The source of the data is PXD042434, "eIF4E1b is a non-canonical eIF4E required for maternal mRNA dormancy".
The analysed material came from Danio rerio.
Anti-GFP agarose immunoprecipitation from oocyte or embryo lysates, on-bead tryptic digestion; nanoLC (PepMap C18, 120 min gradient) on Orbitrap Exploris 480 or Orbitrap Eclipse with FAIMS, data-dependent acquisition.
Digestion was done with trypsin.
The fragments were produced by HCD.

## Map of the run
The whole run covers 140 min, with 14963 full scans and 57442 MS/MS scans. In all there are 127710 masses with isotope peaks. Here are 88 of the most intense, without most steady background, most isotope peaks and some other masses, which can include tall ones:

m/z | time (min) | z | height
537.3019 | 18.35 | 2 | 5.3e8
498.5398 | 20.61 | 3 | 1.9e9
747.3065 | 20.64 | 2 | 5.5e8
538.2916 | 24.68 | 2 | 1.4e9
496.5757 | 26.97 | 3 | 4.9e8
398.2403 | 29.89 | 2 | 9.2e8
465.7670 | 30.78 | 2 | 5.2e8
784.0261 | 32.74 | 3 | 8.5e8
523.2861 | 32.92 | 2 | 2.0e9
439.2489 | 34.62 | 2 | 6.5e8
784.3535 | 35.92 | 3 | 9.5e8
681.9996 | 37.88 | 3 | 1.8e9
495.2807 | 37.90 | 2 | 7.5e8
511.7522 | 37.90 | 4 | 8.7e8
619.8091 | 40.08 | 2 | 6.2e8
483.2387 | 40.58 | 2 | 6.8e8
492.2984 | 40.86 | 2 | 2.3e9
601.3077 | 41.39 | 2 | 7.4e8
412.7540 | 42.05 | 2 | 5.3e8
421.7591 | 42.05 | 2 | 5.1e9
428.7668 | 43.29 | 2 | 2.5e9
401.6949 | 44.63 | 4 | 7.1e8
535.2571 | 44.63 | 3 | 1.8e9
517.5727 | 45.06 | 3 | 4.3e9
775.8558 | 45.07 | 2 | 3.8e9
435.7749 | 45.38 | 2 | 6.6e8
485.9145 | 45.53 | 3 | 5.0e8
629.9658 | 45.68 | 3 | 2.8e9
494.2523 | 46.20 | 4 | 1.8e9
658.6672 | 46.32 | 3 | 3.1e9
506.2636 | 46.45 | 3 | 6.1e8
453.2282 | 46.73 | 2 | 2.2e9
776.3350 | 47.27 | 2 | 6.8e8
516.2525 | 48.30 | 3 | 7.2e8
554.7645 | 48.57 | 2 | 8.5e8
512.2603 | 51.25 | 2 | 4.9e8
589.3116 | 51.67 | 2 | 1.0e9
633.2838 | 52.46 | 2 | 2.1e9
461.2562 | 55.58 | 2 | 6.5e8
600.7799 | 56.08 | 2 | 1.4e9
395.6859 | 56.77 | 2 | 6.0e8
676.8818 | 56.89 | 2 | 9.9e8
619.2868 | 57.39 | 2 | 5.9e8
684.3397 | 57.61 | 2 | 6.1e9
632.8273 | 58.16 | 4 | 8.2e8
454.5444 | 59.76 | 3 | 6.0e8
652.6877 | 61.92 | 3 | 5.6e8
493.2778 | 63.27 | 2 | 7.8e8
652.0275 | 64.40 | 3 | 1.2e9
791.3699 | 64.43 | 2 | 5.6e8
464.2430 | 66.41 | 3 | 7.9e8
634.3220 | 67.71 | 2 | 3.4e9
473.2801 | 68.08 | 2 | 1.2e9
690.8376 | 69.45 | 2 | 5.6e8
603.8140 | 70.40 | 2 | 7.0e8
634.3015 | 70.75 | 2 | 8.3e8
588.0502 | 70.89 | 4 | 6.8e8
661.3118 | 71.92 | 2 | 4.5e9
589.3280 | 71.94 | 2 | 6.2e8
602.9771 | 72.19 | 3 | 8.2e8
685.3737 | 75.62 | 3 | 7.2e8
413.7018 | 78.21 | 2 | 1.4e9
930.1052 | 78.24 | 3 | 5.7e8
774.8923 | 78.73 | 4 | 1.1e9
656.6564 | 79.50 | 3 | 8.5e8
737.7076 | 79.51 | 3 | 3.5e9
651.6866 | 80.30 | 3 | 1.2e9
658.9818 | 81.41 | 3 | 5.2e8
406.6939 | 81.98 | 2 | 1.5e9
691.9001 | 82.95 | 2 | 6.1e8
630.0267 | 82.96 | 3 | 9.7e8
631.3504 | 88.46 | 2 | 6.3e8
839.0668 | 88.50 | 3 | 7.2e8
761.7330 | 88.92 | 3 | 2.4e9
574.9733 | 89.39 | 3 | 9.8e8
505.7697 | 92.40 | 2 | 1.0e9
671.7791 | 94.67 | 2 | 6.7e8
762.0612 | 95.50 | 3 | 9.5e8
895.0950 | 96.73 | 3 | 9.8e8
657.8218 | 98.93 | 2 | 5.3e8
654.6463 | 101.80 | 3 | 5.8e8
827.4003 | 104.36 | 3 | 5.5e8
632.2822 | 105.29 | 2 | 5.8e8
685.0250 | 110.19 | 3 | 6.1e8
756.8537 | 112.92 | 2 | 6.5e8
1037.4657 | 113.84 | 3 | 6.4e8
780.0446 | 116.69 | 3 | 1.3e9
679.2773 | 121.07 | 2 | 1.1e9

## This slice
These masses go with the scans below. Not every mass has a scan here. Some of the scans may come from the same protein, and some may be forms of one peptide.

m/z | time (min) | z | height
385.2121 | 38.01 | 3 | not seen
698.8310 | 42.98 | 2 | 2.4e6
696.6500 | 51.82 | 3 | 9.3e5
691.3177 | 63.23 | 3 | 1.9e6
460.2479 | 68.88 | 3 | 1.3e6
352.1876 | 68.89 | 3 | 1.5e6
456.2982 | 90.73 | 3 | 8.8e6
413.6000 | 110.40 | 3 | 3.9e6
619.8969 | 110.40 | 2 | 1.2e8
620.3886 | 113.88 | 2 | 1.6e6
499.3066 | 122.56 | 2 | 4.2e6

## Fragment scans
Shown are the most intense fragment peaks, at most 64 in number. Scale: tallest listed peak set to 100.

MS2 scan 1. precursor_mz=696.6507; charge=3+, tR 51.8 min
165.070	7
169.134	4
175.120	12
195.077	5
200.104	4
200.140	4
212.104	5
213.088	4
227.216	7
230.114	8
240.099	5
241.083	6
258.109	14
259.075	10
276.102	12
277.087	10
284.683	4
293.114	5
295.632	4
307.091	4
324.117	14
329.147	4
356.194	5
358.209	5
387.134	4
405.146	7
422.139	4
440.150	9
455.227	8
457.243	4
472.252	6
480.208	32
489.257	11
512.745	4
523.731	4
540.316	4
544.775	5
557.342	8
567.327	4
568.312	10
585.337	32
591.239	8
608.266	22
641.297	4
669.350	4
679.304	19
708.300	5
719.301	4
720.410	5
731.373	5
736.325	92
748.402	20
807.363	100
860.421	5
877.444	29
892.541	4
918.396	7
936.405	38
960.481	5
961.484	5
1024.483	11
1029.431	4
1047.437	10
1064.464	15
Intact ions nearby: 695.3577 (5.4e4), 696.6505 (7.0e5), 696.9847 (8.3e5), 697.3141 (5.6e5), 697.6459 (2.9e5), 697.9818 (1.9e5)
Fragment assignments: 175.12 = y1 +R, 324.12 = y2 +C[+45.9877], 480.21 = y4 +GV, 608.27 = y5 +Q, 679.30 = y6 +A, 736.33 = y7 +G, 807.36 = y8 +A, 936.41 = y9 +E, 1064.46 = y10 +Q, 358.21 = b3 +KTQ, 472.25 = b4 +N, 585.34 = b5 +I, 748.40 = b6 +Y, 877.44 = b7 +E, 1024.48 = b8 +M[+15.9949], 512.75 = b8(2+), 641.30 = b10(2+) +QE, 307.09 = y2-NH3, 591.24 = y5-NH3, 719.30 = y7-NH3, 918.40 = y9-H2O, 1047.44 = y10-NH3, 523.73 = y10-H2O(2+), 455.23 = b4-NH3, 567.33 = b5-H2O, 568.31 = b5-NH3, 731.37 = b6-NH3, 860.42 = b7-NH3, 960.48 = b8-CH4SO, 557.34 = a5, 720.41 = a6, 200.10 = AQ internal, 212.10 = TQ-H2O internal, 230.11 = TQ internal, 240.10 = QE-H2O internal, 258.11 = QE internal, 259.08 = EM[+15.9949]-H2O internal, 276.10 = M[+15.9949]Q internal, 277.09 = EM[+15.9949] internal, 293.11 = YE internal, 329.15 = QEA internal, 356.19 = QNI internal, 387.13 = EM[+15.9949]Q-H2O internal, 405.15 = EM[+15.9949]Q internal, 422.14 = YEM[+15.9949]-H2O internal, 440.15 = YEM[+15.9949] internal, 457.24 = TQNI internal, 961.48 = b8-CH4SO+i
Proposed peptides:
1. KTQNIYEM[+15.9949]QEAGAQGVC[+45.9877]R, probability 0.90
Source protein: Vitellogenin 1 (vtg1, Q1LWN2)

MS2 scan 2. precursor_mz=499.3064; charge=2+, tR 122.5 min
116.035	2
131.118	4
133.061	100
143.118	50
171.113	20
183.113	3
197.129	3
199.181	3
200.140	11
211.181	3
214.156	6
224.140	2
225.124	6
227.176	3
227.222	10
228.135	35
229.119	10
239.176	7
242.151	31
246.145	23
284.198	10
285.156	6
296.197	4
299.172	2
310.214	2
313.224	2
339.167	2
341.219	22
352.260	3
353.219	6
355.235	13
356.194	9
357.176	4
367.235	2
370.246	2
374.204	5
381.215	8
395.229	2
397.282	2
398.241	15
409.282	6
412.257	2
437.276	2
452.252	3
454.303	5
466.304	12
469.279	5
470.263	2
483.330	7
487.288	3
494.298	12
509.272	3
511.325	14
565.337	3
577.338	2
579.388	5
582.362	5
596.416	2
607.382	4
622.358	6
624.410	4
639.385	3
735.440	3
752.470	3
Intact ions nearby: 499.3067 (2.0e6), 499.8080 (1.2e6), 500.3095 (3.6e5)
Fragment assignments: 133.06 = y1 +N, 246.15 = y2 +L, 374.20 = y3 +Q, 487.29 = y4 +L, 171.11 = b2 +GI, 284.20 = b3 +L, 398.24 = b4 +N, 511.33 = b5 +I, 624.41 = b6 +L, 752.47 = b7 +Q, 116.04 = y1-NH3, 228.14 = y2-H2O, 229.12 = y2-NH3, 356.19 = y3-H2O, 357.18 = y3-NH3, 469.28 = y4-H2O, 470.26 = y4-NH3, 381.22 = b4-NH3, 494.30 = b5-NH3, 607.38 = b6-NH3, 735.44 = b7-NH3, 143.12 = a2, 370.25 = a4, 483.33 = a5, 596.42 = a6, 199.18 = IL-CO internal, 214.16 = LQ-CO internal, 227.18 = IL internal, 242.15 = LQ internal, 341.22 = ILN internal, 355.24 = ILQ internal, 454.30 = ILNI internal
Proposed peptides:
1. GILNILQLN, probability 0.99
Source protein: Vitellogenin 1 (vtg1, Q1LWN2)

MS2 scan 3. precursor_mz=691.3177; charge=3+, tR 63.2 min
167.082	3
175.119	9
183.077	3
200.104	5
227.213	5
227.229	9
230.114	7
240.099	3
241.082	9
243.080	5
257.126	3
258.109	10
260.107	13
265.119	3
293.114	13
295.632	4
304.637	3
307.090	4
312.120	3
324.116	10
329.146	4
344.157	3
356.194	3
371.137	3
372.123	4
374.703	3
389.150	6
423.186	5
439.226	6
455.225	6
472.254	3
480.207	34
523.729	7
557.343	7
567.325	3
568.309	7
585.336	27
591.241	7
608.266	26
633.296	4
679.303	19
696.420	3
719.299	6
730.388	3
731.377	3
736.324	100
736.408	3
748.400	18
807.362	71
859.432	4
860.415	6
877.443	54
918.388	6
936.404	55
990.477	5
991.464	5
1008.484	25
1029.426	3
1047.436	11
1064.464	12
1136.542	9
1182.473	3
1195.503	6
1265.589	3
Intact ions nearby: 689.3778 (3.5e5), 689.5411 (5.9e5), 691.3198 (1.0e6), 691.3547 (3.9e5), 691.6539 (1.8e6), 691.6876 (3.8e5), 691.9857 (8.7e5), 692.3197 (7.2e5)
Compared with scan 1, this peptide measures about 16.00 Da lighter. The peaks in common include scan 1's y2, y4, y5, y6, y7, y8, y9 and y10. Moved by the same mass, divided by the ion's charge: scan 1's b8 to 1008.48, b10(2+) to 633.30.
Fragment assignments: 175.12 = y1 +R, 324.12 = y2 +C[+45.9877], 423.19 = y3 +V, 480.21 = y4 +G, 608.27 = y5 +Q, 304.64 = y5(2+), 679.30 = y6 +A, 736.32 = y7 +G, 807.36 = y8 +A, 936.40 = y9 +E, 1064.46 = y10 +Q, 1195.50 = y11 +M, 472.25 = b4, 585.34 = b5 +I, 748.40 = b6 +Y, 374.70 = b6(2+), 877.44 = b7 +E, 439.23 = b7(2+), 1008.48 = b8 +M, 1136.54 = b9 +Q, 1265.59 = b10 +E, 633.30 = b10(2+), 307.09 = y2-NH3, 591.24 = y5-NH3, 719.30 = y7-NH3, 918.39 = y9-H2O, 1047.44 = y10-NH3, 523.73 = y10-H2O(2+), 455.23 = b4-NH3, 567.33 = b5-H2O, 568.31 = b5-NH3, 730.39 = b6-H2O, 731.38 = b6-NH3, 859.43 = b7-H2O, 860.42 = b7-NH3, 990.48 = b8-H2O, 991.46 = b8-NH3, 557.34 = a5, 200.10 = AQ internal, 230.11 = TQ internal, 240.10 = QE-H2O internal, 257.13 = GAQ internal, 258.11 = QE internal, 260.11 = MQ internal, 265.12 = YE-CO internal, 293.11 = YE internal, 329.15 = QEA internal, 344.16 = TQN internal, 356.19 = QNI internal, 371.14 = EMQ-H2O internal, 389.15 = EMQ internal
Proposed peptides:
1. KTQNIYEMQEAGAQGVC[+45.9877]R, probability 0.90
Source protein: Vitellogenin 1 (vtg1, Q1LWN2)

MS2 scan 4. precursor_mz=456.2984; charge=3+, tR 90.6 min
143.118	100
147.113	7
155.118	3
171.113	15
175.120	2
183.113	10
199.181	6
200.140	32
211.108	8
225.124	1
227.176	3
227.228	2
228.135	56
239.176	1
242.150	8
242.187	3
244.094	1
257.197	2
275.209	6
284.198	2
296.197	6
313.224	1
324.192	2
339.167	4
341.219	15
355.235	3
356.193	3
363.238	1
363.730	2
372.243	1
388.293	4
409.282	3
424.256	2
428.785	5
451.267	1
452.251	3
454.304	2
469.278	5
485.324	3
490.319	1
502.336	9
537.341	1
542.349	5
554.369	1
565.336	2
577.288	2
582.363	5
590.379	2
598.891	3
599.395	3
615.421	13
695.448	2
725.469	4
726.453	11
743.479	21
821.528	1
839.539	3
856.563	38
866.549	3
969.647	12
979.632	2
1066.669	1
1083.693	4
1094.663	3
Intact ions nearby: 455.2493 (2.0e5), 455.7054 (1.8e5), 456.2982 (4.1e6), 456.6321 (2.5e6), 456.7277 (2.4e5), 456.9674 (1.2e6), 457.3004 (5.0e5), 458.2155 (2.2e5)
Compared with scan 2, this peptide measures about 369.28 Da heavier. Shared peaks include that scan's b2 and b3. Shifted by that mass: that scan's y1 to 502.34 (y4 here), y2 to 615.42 (y5 here), y3 to 743.48 (y6 here), y4 to 856.56 (y7 here).
Fragment assignments: 147.11 = y1 +K, 275.21 = y2 +K, 388.29 = y3 +L, 502.34 = y4 +N, 615.42 = y5 +L, 743.48 = y6 +Q, 372.24 = y6(2+), 856.56 = y7 +L, 428.79 = y7(2+), 969.65 = y8 +I, 485.32 = y8(2+), 1083.69 = y9 +N, 542.35 = y9(2+), 598.89 = y10(2+) +L, 171.11 = b2 +GI, 284.20 = b3 +L, 257.20 = y2-H2O, 726.45 = y6-NH3, 363.73 = y6-NH3(2+), 839.54 = y7-NH3, 1066.67 = y9-NH3, 590.38 = y10-NH3(2+), 143.12 = a2, 199.18 = IL-CO internal, 200.14 = LN-CO internal, 227.18 = IL internal, 228.14 = LN internal, 242.15 = LQ internal, 242.19 = LK internal, 341.22 = ILN internal, 355.24 = ILQ internal, 356.19 = QLN internal, 454.30 = ILNI internal, 469.28 = NILQ internal, 599.40 = y10(2+)+i
Proposed peptides:
1. GILNILQLNLKK, probability 0.99
Source protein: Vitellogenin 1 (vtg1, Q1LWN2)

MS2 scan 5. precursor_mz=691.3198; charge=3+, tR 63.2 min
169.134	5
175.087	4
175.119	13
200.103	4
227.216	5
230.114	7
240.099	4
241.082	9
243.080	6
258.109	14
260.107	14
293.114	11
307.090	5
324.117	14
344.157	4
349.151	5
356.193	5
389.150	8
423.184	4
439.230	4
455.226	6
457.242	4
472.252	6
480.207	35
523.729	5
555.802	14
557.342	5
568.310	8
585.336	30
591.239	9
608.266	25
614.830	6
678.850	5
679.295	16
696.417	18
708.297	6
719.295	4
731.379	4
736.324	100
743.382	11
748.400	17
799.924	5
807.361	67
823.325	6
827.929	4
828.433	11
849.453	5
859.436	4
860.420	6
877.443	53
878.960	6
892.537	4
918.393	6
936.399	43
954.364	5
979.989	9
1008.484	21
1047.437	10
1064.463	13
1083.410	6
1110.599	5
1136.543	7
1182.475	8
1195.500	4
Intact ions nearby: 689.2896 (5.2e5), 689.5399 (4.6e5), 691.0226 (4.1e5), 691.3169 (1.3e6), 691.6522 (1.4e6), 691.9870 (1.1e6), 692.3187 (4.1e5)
Same precursor as scan 3 and at about the same time. The peaks in common include that scan's y3, y4, y5, y7, y8, y9, y10 and y11.
Fragment assignments: 175.12 = y1 +R, 324.12 = y2 +C[+45.9877], 423.18 = y3 +V, 480.21 = y4 +G, 608.27 = y5 +Q, 736.32 = y7 +GA, 807.36 = y8 +A, 936.40 = y9 +E, 1064.46 = y10 +Q, 1195.50 = y11 +M, 472.25 = b4, 585.34 = b5 +I, 748.40 = b6 +Y, 877.44 = b7 +E, 439.23 = b7(2+), 1008.48 = b8 +M, 1136.54 = b9 +Q, 307.09 = y2-NH3, 591.24 = y5-NH3, 719.30 = y7-NH3, 918.39 = y9-H2O, 1047.44 = y10-NH3, 523.73 = y10-H2O(2+), 455.23 = b4-NH3, 568.31 = b5-NH3, 731.38 = b6-NH3, 859.44 = b7-H2O, 860.42 = b7-NH3, 557.34 = a5, 849.45 = a7, 200.10 = AQ internal, 230.11 = TQ internal, 240.10 = QE-H2O internal, 258.11 = QE internal, 260.11 = MQ internal, 293.11 = YE internal, 344.16 = TQN internal, 356.19 = QNI internal, 389.15 = EMQ internal, 457.24 = TQNI internal
Proposed peptides:
1. KTQNIYEMQEAGAQGVC[+45.9877]R, probability 0.90
Source protein: Vitellogenin 1 (vtg1, Q1LWN2)
Likely also present: RIQVAQPVVEMDGDEMTR, charge 3, m/z 692.01; its peaks: 696.42 = b6, 708.30 = y6, 823.33 = y7, 892.54 = b8, 954.36 = y8, 1083.41 = y9, 1182.48 = y10

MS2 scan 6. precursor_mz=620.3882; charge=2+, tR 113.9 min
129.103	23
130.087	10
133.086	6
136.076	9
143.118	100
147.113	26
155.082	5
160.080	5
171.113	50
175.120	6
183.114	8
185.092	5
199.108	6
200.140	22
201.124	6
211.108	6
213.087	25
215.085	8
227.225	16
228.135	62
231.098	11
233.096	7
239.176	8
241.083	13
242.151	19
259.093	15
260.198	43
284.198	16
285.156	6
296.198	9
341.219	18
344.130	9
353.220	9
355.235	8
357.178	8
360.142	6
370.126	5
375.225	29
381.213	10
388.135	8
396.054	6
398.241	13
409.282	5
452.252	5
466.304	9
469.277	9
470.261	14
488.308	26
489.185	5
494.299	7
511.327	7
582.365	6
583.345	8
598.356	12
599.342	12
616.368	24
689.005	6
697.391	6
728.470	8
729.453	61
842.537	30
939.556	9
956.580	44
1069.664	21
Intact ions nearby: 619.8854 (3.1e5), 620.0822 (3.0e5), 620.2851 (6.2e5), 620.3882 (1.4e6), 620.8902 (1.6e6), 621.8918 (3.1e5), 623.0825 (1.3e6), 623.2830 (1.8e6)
Against scan 4, the neutral mass is about 127.11 Da lighter. Recurring here: scan 4's b2, b3 and y1. Shifted by that mass: scan 4's y4 to 375.23 (y3 here), y5 to 488.31 (y4 here), y6 to 616.37 (y5 here), y7 to 729.45 (y6 here), y8 to 842.54 (y7 here).
Fragment assignments: 147.11 = y1 +K, 260.20 = y2 +L, 375.23 = y3 +N[+0.9840], 488.31 = y4 +L, 616.37 = y5 +Q, 729.45 = y6 +L, 842.54 = y7 +I, 956.58 = y8 +N, 1069.66 = y9 +L, 171.11 = b2 +GI, 284.20 = b3 +L, 398.24 = b4 +N, 511.33 = b5 +I, 129.10 = y1-H2O, 130.09 = y1-NH3, 599.34 = y5-NH3, 939.56 = y8-NH3, 381.21 = b4-NH3, 494.30 = b5-NH3, 143.12 = a2, 200.14 = LN-CO internal, 228.14 = LN internal, 242.15 = LQ internal, 341.22 = ILN internal, 355.24 = ILQ internal, 357.18 = QLN[+0.9840] internal, 469.28 = NILQ internal, 470.26 = LQLN[+0.9840] internal
Proposed peptides:
1. GILNILQLN[+0.9840]LK, probability 0.99
Source protein: Vitellogenin 1 (vtg1, Q1LWN2)

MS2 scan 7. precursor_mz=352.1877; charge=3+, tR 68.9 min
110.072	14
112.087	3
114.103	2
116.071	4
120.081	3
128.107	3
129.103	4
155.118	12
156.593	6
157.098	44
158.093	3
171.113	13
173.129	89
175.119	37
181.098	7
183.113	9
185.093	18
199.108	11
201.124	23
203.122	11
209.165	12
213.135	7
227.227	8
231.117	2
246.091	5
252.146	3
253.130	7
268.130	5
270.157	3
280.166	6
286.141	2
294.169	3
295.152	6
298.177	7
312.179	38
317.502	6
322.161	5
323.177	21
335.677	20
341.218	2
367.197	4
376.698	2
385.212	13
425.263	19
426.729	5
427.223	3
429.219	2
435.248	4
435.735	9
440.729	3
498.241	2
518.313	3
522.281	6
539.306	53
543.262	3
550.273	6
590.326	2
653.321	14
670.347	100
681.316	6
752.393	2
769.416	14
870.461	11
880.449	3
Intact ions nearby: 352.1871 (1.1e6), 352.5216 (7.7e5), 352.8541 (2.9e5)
Fragment assignments: 175.12 = y1 +R, 312.18 = y2 +H, 156.59 = y2(2+), 425.26 = y3 +L, 213.14 = y3(2+), 539.31 = y4 +N, 270.16 = y4(2+), 670.35 = y5 +M, 335.68 = y5(2+), 769.42 = y6 +V, 870.46 = y7 +T, 435.74 = y7(2+), 323.18 = y8(3+) +P, 185.09 = b2 +SP, 286.14 = b3 +T, 385.21 = b4 +V, 158.09 = y1-NH3, 294.17 = y2-H2O, 295.15 = y2-NH3, 522.28 = y4-NH3, 653.32 = y5-NH3, 752.39 = y6-NH3, 376.70 = y6-NH3(2+), 426.73 = y7-H2O(2+), 427.22 = y7-NH3(2+), 268.13 = b3-H2O, 367.20 = b4-H2O, 498.24 = b5-H2O, 157.10 = a2, 171.11 = PT-CO internal, 173.13 = TV-CO internal, 181.10 = PT-H2O internal, 183.11 = TV-H2O internal, 199.11 = PT internal, 201.12 = TV internal, 203.12 = VM-CO internal, 231.12 = VM internal, 246.09 = MN internal, 280.17 = PTV-H2O internal, 298.18 = PTV internal, 429.22 = PTVM internal, 543.26 = PTVMN internal, 110.07 = Imm-H, 112.09 = Imm-R-NH3
Proposed peptides:
1. SPTVMNLHR, probability 0.99
Source protein: Vitellogenin 1 (vtg1, Q1LWN2)

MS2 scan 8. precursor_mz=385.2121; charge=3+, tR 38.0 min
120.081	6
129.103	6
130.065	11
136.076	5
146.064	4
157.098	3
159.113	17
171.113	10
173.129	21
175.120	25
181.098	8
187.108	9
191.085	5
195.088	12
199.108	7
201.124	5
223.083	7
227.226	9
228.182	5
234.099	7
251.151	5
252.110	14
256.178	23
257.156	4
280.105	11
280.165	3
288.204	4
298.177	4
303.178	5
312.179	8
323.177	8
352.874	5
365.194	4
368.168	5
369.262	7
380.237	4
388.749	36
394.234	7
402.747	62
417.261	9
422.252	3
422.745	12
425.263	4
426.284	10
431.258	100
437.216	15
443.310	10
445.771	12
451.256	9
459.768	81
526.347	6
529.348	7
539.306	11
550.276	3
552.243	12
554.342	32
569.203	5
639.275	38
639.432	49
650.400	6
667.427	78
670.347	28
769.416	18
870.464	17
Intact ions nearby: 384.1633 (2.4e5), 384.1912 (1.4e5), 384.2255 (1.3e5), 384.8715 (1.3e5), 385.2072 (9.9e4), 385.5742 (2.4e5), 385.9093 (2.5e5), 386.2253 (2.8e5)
Relative to scan 7, this peptide measures about 99.07 Da heavier. The peaks in common include scan 7's y1, y2, y3, y4, y5, y6, y7 and y8(3+).
Fragment assignments: 175.12 = y1 +R, 312.18 = y2 +H, 425.26 = y3 +L, 539.31 = y4 +N, 670.35 = y5 +M, 769.42 = y6 +V, 870.46 = y7 +T, 323.18 = y8(3+) +P, 187.11 = b2 +VS, 159.11 = a2
Proposed peptides:
1. VSPTVMNLHR, probability 0.90
Source protein: Vitellogenin 1 (vtg1, Q1LWN2)

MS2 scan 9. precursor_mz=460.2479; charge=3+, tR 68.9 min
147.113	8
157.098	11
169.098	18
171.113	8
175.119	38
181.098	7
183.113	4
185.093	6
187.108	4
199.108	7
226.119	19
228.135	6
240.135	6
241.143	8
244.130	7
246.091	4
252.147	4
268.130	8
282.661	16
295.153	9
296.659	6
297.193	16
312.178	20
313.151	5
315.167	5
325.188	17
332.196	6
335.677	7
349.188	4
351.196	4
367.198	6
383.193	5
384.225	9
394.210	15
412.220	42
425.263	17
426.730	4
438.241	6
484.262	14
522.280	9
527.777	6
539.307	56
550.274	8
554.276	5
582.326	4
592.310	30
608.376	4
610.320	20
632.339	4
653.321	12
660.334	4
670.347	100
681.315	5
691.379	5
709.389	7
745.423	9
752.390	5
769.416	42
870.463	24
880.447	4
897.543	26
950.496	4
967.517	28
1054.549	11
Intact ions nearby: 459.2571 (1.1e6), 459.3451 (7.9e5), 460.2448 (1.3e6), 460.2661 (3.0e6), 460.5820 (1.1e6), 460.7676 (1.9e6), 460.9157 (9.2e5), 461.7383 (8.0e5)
Compared with scan 8, this peptide measures about 225.11 Da heavier. Shared peaks include that scan's y1, y2, y3, y4, y5, y6 and y7. Shifted by that mass: that scan's b2 to 412.22 (b5 here).
Fragment assignments: 175.12 = y1 +R, 312.18 = y2 +H, 425.26 = y3 +L, 539.31 = y4 +N, 670.35 = y5 +M, 335.68 = y5(2+), 769.42 = y6 +V, 870.46 = y7 +T, 967.52 = y8 +P, 484.26 = y8(2+), 1054.55 = y9 +S, 527.78 = y9(2+), 169.10 = b2 +PA, 226.12 = b3 +G, 325.19 = b4 +V, 412.22 = b5 +S, 610.32 = b7 +PT, 709.39 = b8 +V, 295.15 = y2-NH3, 522.28 = y4-NH3, 653.32 = y5-NH3, 752.39 = y6-NH3, 426.73 = y7-H2O(2+), 950.50 = y8-NH3, 632.34 = y12-H2O(2+), 394.21 = b5-H2O, 592.31 = b7-H2O, 691.38 = b8-H2O, 297.19 = a4, 384.23 = a5, 582.33 = a7, 157.10 = GV internal, 171.11 = PT-CO internal, 181.10 = PT-H2O internal, 185.09 = SP internal, 187.11 = VS internal, 199.11 = PT internal, 228.14 = NL internal, 244.13 = GVS internal, 246.09 = MN internal, 315.17 = AGVS internal
Proposed peptides:
1. PAGVSPTVMNLHR, probability 0.99
Source protein: Vitellogenin 1 (vtg1, Q1LWN2)

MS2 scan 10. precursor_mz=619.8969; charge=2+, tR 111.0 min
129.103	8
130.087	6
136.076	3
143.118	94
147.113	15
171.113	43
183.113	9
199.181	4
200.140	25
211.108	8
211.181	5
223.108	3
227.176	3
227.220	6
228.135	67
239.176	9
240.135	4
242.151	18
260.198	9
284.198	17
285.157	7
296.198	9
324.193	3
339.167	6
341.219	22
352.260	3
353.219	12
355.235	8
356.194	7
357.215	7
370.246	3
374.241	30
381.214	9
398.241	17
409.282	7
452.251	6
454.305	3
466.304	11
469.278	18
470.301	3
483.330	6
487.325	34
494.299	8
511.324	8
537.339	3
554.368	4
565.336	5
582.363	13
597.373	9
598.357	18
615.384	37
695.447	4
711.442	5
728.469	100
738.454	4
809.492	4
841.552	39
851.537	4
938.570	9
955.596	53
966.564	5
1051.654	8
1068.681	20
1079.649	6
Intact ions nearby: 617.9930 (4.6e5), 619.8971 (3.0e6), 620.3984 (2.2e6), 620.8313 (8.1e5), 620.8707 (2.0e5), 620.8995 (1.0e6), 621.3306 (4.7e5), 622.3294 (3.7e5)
Compared with scan 6, this peptide measures about 0.98 Da lighter. Shared peaks include scan 6's b2, b3, b4, b5, y1 and y2. Moved by the same mass: scan 6's y3 to 374.24, y4 to 487.33, y5 to 615.38, y6 to 728.47, y7 to 841.55.
Fragment assignments: 147.11 = y1 +K, 260.20 = y2 +L, 374.24 = y3 +N, 487.33 = y4 +L, 615.38 = y5 +Q, 728.47 = y6 +L, 841.55 = y7 +I, 955.60 = y8 +N, 1068.68 = y9 +L, 171.11 = b2 +GI, 284.20 = b3 +L, 398.24 = b4 +N, 511.32 = b5 +I, 129.10 = y1-H2O, 130.09 = y1-NH3, 357.22 = y3-NH3, 470.30 = y4-NH3, 598.36 = y5-NH3, 711.44 = y6-NH3, 938.57 = y8-NH3, 1051.65 = y9-NH3, 381.21 = b4-NH3, 494.30 = b5-NH3, 143.12 = a2, 370.25 = a4, 483.33 = a5, 199.18 = IL-CO internal, 200.14 = LN-CO internal, 227.18 = IL internal, 228.14 = LN internal, 242.15 = LQ internal, 341.22 = ILN internal, 355.24 = ILQ internal, 356.19 = QLN internal, 454.31 = ILNI internal, 469.28 = NILQ internal
Proposed peptides:
1. GILNILQLNLK, probability 0.99
Source protein: Vitellogenin 1 (vtg1, Q1LWN2)

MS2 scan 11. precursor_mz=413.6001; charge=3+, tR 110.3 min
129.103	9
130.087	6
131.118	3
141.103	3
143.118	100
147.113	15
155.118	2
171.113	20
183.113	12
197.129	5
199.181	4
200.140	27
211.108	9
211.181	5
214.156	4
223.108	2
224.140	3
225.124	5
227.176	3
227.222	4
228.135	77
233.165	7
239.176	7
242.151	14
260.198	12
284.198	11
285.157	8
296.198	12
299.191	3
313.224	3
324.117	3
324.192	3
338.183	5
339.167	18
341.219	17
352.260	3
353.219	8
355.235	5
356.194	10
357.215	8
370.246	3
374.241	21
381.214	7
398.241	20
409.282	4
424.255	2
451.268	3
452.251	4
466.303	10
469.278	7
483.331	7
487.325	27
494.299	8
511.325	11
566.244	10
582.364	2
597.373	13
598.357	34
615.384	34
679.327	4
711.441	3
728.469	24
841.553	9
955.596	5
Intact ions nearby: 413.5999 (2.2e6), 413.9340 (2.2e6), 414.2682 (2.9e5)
Same neutral mass as scan 10, at another charge. Recurring here: that scan's y1, y2, y3, y4, y5, y6, y7 and y8.
Fragment assignments: 147.11 = y1 +K, 260.20 = y2 +L, 374.24 = y3 +N, 487.33 = y4 +L, 615.38 = y5 +Q, 728.47 = y6 +L, 841.55 = y7 +I, 955.60 = y8 +N, 171.11 = b2 +GI, 284.20 = b3 +L, 398.24 = b4 +N, 511.33 = b5 +I, 129.10 = y1-H2O, 130.09 = y1-NH3, 357.22 = y3-NH3, 598.36 = y5-NH3, 711.44 = y6-NH3, 381.21 = b4-NH3, 494.30 = b5-NH3, 143.12 = a2, 370.25 = a4, 483.33 = a5, 199.18 = IL-CO internal, 200.14 = LN-CO internal, 214.16 = LQ-CO internal, 227.18 = IL internal, 228.14 = LN internal, 242.15 = LQ internal, 341.22 = ILN internal, 355.24 = ILQ internal, 356.19 = QLN internal, 469.28 = NILQ internal
Proposed peptides:
1. GILNILQLNLK, probability 0.99
Source protein: Vitellogenin 1 (vtg1, Q1LWN2)

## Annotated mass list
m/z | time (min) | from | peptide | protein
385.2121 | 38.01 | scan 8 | VSPTVMNLHR | vtg1
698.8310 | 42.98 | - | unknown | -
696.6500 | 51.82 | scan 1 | KTQNIYEM[+15.9949]QEAGAQGVC[+45.9877]R | vtg1
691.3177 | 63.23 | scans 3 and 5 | KTQNIYEMQEAGAQGVC[+45.9877]R | vtg1
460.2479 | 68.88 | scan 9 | PAGVSPTVMNLHR | vtg1
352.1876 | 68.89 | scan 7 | SPTVMNLHR | vtg1
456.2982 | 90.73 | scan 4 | GILNILQLNLKK | vtg1
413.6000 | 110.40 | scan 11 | GILNILQLNLK | vtg1
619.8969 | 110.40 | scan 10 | GILNILQLNLK | vtg1
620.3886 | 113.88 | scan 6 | GILNILQLN[+0.9840]LK | vtg1
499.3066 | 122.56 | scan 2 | GILNILQLN | vtg1

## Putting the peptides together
- Scans 1, 2, 3, 4, 5, 6, 7, 8, 9, 10 and 11: 7 peptides of Vitellogenin 1 (vtg1, Q1LWN2). These scans cover residues 122-163 of its 1362 residues.